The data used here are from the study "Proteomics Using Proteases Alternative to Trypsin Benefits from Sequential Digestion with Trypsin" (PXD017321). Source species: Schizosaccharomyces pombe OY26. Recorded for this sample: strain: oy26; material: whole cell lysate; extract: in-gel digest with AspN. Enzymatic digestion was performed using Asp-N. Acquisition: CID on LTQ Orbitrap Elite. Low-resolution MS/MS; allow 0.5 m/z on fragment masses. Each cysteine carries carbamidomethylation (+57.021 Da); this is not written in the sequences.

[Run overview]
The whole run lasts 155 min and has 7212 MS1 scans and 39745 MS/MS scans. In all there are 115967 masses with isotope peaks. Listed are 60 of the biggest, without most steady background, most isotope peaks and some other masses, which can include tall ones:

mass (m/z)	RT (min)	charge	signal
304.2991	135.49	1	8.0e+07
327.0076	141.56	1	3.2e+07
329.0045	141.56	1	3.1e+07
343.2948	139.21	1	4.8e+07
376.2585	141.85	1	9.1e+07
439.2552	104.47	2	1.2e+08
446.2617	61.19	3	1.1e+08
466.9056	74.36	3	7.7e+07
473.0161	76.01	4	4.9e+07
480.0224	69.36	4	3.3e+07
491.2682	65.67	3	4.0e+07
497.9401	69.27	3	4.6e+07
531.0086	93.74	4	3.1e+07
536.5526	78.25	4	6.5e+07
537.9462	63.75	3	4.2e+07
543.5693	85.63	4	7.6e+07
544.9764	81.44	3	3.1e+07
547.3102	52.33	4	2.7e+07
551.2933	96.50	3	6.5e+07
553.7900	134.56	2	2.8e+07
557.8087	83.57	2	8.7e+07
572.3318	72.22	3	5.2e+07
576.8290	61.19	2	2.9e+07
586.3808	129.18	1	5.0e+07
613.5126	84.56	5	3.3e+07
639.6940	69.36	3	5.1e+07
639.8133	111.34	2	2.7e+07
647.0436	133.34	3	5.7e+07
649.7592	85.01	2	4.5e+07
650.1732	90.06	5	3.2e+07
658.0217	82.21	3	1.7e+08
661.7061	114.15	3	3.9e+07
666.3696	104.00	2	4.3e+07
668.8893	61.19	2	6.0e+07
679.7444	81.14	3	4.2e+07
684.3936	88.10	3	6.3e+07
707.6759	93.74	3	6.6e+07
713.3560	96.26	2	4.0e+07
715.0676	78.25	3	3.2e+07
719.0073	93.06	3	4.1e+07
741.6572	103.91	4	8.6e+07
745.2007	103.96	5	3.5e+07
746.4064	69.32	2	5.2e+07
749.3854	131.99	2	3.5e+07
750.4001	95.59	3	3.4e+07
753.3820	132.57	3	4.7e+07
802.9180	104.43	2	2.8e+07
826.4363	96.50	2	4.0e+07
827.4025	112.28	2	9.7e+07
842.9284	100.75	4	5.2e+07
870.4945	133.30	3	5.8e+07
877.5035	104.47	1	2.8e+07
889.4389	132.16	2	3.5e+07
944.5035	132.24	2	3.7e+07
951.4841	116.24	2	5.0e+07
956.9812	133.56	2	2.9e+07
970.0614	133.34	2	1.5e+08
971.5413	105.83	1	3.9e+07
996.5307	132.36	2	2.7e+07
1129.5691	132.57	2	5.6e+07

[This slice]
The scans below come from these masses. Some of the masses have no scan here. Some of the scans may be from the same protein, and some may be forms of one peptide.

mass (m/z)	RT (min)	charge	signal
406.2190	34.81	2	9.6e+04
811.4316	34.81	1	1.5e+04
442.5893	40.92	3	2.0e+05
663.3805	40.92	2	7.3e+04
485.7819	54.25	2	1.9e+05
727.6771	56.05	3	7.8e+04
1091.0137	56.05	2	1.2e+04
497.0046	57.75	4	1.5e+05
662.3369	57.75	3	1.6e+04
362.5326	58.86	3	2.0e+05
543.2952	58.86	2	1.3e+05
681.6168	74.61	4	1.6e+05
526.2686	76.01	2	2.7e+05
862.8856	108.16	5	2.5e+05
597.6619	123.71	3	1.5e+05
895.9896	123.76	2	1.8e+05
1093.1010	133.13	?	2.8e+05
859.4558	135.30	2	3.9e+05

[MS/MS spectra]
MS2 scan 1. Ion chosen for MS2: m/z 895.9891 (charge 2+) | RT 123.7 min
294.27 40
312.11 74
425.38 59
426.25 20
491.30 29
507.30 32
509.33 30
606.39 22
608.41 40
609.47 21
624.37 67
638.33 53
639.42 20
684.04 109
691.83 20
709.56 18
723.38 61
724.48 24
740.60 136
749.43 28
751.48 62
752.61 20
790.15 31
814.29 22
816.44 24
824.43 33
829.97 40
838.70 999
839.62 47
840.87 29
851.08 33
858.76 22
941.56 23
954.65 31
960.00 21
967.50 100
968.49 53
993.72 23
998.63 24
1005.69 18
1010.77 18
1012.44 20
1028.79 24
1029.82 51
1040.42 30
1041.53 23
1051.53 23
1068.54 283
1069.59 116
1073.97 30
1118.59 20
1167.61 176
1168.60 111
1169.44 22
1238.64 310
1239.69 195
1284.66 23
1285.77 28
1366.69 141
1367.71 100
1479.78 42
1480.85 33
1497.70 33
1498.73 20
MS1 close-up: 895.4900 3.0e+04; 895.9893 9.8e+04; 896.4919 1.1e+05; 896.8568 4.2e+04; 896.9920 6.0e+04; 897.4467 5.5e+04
Candidate sequences: {"DPVIKAVTSEIMNVFK": 0.99}
From: Lon protease homolog, mitochondrial (pim1, Q09769)
Assignments: {"838.70": "y15^2", "1238.64": "y11", "1068.54": "y9", "1239.69": "y11 13C", "1167.61": "y10", "1366.69": "y12", "740.60": "y13^2", "1069.59": "y9 13C", "1168.60": "y10 13C", "684.04": "y12^2", "967.50": "y8", "1367.71": "y12 13C", "312.11": "b3", "624.37": "b6", "751.48": "y6", "723.38": "b7", "425.38": "b4", "638.33": "y5", "968.49": "y8 13C", "1497.70": "b14", "824.43": "b8", "507.30": "y4", "790.15": "y14^2", "1040.42": "b10", "724.48": "b7 13C", "1284.66": "b12", "1041.53": "b10 13C", "1051.53": "y9-NH3", "606.39": "b6-H2O", "639.42": "y5 13C", "1498.73": "b14 13C", "426.25": "b4 13C", "752.61": "y6 13C"}

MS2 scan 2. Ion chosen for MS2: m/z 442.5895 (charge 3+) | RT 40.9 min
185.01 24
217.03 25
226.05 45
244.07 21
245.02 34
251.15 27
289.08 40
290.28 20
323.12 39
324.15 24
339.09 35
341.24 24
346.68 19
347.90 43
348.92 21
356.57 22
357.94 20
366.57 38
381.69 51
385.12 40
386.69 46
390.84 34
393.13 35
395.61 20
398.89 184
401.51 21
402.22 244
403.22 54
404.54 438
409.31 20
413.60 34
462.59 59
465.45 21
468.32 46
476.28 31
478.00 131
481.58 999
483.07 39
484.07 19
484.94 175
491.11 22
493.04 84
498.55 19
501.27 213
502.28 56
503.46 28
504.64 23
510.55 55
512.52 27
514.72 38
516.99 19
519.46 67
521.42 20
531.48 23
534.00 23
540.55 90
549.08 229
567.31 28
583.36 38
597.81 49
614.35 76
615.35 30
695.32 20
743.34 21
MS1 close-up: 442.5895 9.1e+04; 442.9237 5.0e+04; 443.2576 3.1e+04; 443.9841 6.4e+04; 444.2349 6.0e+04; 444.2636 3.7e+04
Candidate sequences: {"DNKPKEIVLRN": 0.99}
From: Endoplasmic reticulum transmembrane helix translocase (cta4, O14072)
Assignments: {"404.54": "y10^3", "402.22": "y3", "549.08": "y9^2", "501.27": "y4", "484.94": "y8^2", "614.35": "y5", "502.28": "y4 13C", "403.22": "y3 13C", "289.08": "y2", "583.36": "b5", "615.35": "y5 13C", "743.34": "y6"}

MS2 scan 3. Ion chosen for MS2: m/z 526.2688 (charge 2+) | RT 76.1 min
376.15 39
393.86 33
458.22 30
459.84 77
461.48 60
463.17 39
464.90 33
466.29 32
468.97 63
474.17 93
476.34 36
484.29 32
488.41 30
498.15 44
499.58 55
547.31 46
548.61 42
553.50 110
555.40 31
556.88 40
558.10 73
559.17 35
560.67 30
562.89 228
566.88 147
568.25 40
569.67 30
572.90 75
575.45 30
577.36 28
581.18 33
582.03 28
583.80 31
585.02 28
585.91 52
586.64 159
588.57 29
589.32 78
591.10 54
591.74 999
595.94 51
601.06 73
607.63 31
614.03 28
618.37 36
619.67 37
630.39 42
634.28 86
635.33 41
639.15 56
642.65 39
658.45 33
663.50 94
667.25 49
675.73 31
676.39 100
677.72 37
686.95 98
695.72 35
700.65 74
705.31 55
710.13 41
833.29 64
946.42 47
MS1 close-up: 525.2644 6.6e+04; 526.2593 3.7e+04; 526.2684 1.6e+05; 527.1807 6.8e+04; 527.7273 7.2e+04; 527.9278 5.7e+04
Candidate sequences: {"DPYSLEKLS": 0.99}
From: Endoplasmic reticulum transmembrane helix translocase (cta4, O14072)
Assignments: {"676.39": "y6", "589.32": "y5", "705.31": "b6", "946.42": "b8", "463.17": "b4", "376.15": "b3", "476.34": "y4", "458.22": "y4-H2O"}

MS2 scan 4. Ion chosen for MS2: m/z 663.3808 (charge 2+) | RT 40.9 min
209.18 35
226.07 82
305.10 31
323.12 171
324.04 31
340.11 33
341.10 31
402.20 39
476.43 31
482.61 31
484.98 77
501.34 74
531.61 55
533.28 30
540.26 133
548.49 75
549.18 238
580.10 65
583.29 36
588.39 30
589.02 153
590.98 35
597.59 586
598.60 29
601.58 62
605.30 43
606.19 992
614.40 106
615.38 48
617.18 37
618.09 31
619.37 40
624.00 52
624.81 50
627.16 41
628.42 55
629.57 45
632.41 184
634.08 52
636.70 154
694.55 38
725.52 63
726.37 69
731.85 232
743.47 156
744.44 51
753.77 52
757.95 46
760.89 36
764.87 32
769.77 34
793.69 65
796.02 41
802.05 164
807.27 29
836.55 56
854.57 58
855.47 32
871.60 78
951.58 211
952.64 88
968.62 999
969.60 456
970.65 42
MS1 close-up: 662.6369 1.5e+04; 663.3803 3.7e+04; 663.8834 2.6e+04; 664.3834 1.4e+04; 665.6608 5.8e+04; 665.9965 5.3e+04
Same neutral mass as scan 2, at another charge and at about the same time. Recurring here: scan 2's b5, y3, y4, y5, y6 and y9^2.
Candidate sequences: {"DNKPKEIVLRN": 0.99}
From: Endoplasmic reticulum transmembrane helix translocase (cta4, O14072)
Assignments: {"968.62": "y8", "606.19": "y10^2", "597.59": "b10^2", "969.60": "y8 13C", "549.18": "y9^2", "951.58": "y8-NH3", "743.47": "y6", "614.40": "y5", "952.64": "y8-NH3 13C", "871.60": "y7", "501.34": "y4", "725.52": "y6-H2O", "854.57": "y7-NH3", "744.44": "y6 13C", "615.38": "y5 13C", "402.20": "y3", "583.29": "b5", "340.11": "b3-H2O", "855.47": "y7-NH3 13C"}

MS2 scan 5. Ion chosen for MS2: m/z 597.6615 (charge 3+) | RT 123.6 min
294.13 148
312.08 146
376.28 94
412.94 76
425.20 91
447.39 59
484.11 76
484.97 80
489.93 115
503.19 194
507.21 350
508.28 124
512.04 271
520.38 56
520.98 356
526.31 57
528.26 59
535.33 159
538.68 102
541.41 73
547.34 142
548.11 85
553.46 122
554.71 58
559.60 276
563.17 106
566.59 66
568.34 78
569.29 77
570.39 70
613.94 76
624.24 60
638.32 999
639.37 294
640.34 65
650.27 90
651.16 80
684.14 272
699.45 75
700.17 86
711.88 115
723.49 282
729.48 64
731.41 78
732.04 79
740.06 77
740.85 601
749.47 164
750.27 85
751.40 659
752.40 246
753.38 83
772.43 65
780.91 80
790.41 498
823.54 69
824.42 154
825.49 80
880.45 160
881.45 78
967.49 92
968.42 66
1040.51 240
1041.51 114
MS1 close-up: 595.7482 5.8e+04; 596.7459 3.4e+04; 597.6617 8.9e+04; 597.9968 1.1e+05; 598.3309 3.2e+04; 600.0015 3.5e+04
Same neutral mass as scan 1, at another charge and at about the same time. Shared peaks include that scan's b10, y4, y5, y6, y8, y12^2, y13^2 and y14^2.
Candidate sequences: {"DPVIKAVTSEIMNVFK": 0.99}
From: Lon protease homolog, mitochondrial (pim1, Q09769)
Assignments: {"638.32": "y5", "751.40": "y6", "740.85": "y13^2", "790.41": "y14^2", "520.98": "b10^2", "507.21": "y4", "639.37": "y5 13C", "723.49": "b7", "559.60": "y15^3", "684.14": "y12^2", "752.40": "y6 13C", "1040.51": "b10", "749.47": "b14^2", "880.45": "y7", "824.42": "b8", "294.13": "y2", "312.08": "b3", "508.28": "y4 13C", "1041.51": "b10 13C", "376.28": "y6^2 or y3-NH3", "967.49": "y8", "425.20": "b4", "700.17": "b13^2", "825.49": "b8 13C", "568.34": "b11-H2O^2", "731.41": "y13-H2O^2", "881.45": "y7 13C", "412.94": "b8^2", "968.42": "y8 13C", "624.24": "b6", "447.39": "b9-H2O^2"}

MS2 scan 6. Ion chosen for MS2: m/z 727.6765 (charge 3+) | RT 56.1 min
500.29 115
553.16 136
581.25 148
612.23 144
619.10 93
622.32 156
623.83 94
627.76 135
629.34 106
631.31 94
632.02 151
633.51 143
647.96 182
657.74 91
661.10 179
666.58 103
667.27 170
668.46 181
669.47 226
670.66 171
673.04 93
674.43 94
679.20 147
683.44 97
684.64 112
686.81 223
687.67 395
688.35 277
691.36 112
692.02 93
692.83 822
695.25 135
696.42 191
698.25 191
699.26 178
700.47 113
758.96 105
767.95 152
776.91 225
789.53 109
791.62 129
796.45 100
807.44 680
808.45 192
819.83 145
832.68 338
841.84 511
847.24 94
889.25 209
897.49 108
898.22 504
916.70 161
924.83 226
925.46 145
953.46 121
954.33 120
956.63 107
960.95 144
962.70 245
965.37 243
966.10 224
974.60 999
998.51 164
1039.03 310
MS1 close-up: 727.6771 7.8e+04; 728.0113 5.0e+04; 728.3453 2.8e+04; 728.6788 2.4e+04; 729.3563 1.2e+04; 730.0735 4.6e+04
Candidate sequences: {"DAAELETDKSSNLSSNGEVKS": 0.99}
From: Lon protease homolog, mitochondrial (pim1, Q09769)
Assignments: {"974.60": "b19^2", "692.83": "b20^3", "807.44": "y8", "841.84": "y16^2", "898.22": "y17^2", "687.67": "b13^2", "962.70": "y18^2", "776.91": "y15^2", "808.45": "y8 13C", "633.51": "y6", "500.29": "b5", "629.34": "b6", "631.31": "b12^2"}

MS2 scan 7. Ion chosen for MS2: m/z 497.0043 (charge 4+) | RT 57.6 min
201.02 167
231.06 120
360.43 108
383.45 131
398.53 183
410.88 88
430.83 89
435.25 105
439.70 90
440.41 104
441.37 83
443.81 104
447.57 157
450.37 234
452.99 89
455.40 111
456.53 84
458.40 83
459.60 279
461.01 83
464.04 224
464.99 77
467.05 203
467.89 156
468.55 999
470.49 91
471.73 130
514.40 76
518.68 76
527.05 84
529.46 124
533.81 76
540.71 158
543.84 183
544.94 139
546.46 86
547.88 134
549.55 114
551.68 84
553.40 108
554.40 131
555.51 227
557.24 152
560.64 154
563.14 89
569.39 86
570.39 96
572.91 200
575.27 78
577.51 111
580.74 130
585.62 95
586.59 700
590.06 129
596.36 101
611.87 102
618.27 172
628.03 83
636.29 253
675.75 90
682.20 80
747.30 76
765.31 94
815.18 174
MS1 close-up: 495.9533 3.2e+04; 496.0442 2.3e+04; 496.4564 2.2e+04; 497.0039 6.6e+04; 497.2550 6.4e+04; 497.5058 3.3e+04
Candidate sequences: {"DIKHENEKILEWKSTD": 0.99}
From: Endoplasmic reticulum transmembrane helix translocase (cta4, O14072)
Assignments: {"586.59": "y14^3", "636.29": "y5", "450.37": "y4", "815.18": "y13^2", "560.64": "y9^2", "554.40": "b9^2", "765.31": "y6", "682.20": "y11^2", "747.30": "y6-H2O"}

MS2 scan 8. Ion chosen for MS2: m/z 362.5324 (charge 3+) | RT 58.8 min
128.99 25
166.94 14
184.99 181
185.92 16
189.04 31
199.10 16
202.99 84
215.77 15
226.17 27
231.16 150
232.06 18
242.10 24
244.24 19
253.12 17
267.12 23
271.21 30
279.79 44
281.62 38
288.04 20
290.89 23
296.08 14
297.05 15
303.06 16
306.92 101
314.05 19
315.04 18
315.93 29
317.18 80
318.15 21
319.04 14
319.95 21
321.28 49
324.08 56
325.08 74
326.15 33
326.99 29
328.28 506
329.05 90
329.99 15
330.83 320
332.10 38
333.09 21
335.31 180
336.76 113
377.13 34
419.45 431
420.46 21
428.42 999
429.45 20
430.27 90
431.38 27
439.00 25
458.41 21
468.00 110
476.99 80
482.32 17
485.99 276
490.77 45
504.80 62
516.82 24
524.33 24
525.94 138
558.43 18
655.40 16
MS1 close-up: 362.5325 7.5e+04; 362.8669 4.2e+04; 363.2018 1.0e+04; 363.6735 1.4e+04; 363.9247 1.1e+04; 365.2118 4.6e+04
Candidate sequences: {"DDEAPKLKLG": 0.99}
From: Endoplasmic reticulum transmembrane helix translocase (cta4, O14072)
Assignments: {"428.42": "y8^2", "328.28": "y6^2", "419.45": "y8-H2O^2", "485.99": "y9^2", "231.16": "b2", "430.27": "y4", "202.99": "a2", "476.99": "y9-H2O^2", "317.18": "y3", "332.10": "a3", "189.04": "y2", "431.38": "y4 13C"}

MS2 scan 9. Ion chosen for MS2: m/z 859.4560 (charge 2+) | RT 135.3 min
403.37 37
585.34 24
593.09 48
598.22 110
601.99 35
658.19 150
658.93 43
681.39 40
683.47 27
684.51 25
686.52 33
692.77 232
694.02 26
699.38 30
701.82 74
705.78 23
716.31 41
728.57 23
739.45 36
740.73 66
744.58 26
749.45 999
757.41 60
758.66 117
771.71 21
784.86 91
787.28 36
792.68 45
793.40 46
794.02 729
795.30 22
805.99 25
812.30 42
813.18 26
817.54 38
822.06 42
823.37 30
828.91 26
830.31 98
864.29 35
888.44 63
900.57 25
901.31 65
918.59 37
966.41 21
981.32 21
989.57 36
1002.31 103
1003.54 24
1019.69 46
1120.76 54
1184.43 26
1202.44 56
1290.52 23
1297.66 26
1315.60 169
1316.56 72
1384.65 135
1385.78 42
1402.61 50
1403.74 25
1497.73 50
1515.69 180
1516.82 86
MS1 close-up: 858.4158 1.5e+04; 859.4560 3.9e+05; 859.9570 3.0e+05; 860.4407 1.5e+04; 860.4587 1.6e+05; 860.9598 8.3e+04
Candidate sequences: {"DGPSAGITMATSLLSLAL": 0.99}
From: Lon protease homolog, mitochondrial (pim1, Q09769)
Assignments: {"1515.69": "b16", "1315.60": "b14", "1384.65": "b15-H2O", "598.22": "b7", "1002.31": "b11", "830.31": "b9", "1516.82": "b16 13C", "1316.56": "b14 13C", "901.31": "b10", "888.44": "y9", "1202.44": "b13", "1402.61": "b15", "1497.73": "b16-H2O", "812.30": "b9-H2O", "1385.78": "b15-H2O 13C", "716.31": "y7", "681.39": "b8-H2O", "817.54": "y8", "1184.43": "b13-H2O", "1297.66": "b14-H2O", "813.18": "b9-H2O 13C", "1403.74": "b15 13C"}

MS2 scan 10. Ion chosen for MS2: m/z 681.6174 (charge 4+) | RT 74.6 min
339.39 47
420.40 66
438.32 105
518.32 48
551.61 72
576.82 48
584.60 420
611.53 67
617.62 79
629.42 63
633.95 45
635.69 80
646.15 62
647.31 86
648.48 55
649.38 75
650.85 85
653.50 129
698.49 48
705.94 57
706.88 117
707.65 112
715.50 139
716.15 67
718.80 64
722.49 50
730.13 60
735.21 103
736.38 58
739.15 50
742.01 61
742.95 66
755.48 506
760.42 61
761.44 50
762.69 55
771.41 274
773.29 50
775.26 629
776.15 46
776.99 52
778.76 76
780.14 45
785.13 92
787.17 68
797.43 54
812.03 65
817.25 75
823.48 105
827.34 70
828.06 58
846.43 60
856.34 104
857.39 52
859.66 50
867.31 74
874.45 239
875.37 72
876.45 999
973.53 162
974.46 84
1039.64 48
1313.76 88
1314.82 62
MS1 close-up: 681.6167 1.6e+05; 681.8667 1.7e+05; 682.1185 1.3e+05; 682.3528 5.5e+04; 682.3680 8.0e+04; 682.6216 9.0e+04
Candidate sequences: {"DAANKEASSVPLKVPDKVNIEIEEK": 0.99}
From: Lon protease homolog, mitochondrial (pim1, Q09769)
Assignments: {"876.45": "y15^2 or b17^2", "584.60": "y15^3 or b17^3", "771.41": "y13^2", "874.45": "y7 or b9", "973.53": "y8 or b10", "706.88": "y12^2", "856.34": "b9-H2O or y7-H2O", "785.13": "y21^3", "1313.76": "y11", "647.31": "y5", "812.03": "b16^2", "1314.82": "y11 13C", "760.42": "y6", "705.94": "b14^2", "518.32": "y4"}

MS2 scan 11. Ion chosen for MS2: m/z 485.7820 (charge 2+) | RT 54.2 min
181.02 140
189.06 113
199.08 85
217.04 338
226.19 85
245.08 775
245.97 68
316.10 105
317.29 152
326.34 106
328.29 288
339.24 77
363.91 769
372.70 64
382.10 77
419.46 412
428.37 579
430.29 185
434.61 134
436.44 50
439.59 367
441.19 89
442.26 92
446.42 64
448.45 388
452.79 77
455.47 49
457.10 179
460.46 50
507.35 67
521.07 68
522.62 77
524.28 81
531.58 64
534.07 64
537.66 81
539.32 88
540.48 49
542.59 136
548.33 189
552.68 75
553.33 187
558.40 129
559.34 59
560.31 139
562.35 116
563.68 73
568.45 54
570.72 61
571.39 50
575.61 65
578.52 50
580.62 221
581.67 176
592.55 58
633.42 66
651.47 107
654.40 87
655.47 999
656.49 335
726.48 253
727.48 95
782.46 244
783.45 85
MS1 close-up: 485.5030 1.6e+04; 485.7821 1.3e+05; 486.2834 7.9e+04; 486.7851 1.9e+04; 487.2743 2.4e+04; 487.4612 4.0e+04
Against scan 8, the neutral mass is about 115.03 Da lighter. Recurring here: scan 8's y2, y3, y4, y6^2 and y8^2.
Candidate sequences: {"DEAPKLKLG": 0.99}
From: Endoplasmic reticulum transmembrane helix translocase (cta4, O14072)
Assignments: {"655.47": "y6", "245.08": "b2", "363.91": "y7^2", "428.37": "y8^2", "448.45": "b8^2", "217.04": "a2", "656.49": "y6 13C", "328.29": "y6^2", "726.48": "y7", "782.46": "b7", "430.29": "y4", "317.29": "y3", "558.40": "y5", "189.06": "y2", "316.10": "b3", "727.48": "y7 13C", "654.40": "b6", "783.45": "b7 13C", "524.28": "b5-NH3", "559.34": "y5 13C"}

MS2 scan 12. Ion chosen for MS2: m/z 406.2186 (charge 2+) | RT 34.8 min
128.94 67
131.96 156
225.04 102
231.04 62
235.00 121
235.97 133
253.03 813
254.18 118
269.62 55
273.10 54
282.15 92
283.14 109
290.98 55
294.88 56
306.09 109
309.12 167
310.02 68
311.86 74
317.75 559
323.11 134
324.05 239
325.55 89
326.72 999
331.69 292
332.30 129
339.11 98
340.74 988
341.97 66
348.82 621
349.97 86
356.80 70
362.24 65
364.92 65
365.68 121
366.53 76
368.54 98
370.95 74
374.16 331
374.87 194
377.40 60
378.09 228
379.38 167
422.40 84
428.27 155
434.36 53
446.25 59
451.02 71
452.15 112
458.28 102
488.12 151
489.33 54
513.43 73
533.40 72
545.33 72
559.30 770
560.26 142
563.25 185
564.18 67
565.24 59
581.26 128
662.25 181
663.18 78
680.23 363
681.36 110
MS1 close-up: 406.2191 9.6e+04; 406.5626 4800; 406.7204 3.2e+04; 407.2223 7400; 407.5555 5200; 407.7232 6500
Candidate sequences: {"DHAKEVL": 0.99}
From: Lon protease homolog, mitochondrial (pim1, Q09769)
Assignments: {"340.74": "b6^2", "253.03": "b2", "559.30": "y5", "348.82": "y6^2", "680.23": "b6", "324.05": "b3", "563.25": "b5-H2O", "662.25": "b6-H2O", "131.96": "y1", "488.12": "y4", "560.26": "y5 13C", "581.26": "b5", "235.00": "b2-H2O", "452.15": "b4", "681.36": "b6 13C", "306.09": "b3-H2O", "225.04": "a2", "231.04": "y2"}

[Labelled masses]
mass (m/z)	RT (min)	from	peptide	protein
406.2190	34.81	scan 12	DHAKEVL	pim1
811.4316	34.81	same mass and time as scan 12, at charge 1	DHAKEVL	pim1
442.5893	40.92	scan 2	DNKPKEIVLRN	cta4
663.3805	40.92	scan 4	DNKPKEIVLRN	cta4
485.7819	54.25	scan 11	DEAPKLKLG	cta4
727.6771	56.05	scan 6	DAAELETDKSSNLSSNGEVKS	pim1
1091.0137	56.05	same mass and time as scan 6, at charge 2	DAAELETDKSSNLSSNGEVKS	pim1
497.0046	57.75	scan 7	DIKHENEKILEWKSTD	cta4
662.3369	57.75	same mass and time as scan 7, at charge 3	DIKHENEKILEWKSTD	cta4
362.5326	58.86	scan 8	DDEAPKLKLG	cta4
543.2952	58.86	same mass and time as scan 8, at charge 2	DDEAPKLKLG	cta4
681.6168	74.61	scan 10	DAANKEASSVPLKVPDKVNIEIEEK	pim1
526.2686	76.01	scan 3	DPYSLEKLS	cta4
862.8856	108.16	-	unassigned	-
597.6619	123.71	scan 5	DPVIKAVTSEIMNVFK	pim1
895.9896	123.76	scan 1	DPVIKAVTSEIMNVFK	pim1
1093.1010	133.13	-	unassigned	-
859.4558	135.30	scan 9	DGPSAGITMATSLLSLAL	pim1

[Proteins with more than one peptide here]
- Scans 1, 5, 6, 9, 10 and 12: 5 peptides of Lon protease homolog, mitochondrial (pim1, Q09769). These scans cover residues 275-295, 339-354, 536-542, 811-835 and 943-960 of its 1067 residues.
- Scans 2, 3, 4, 7, 8 and 11: 5 peptides of Endoplasmic reticulum transmembrane helix translocase (cta4, O14072). These scans cover residues 507-515, 733-748, 949-958 and 1201-1211 of its 1211 residues.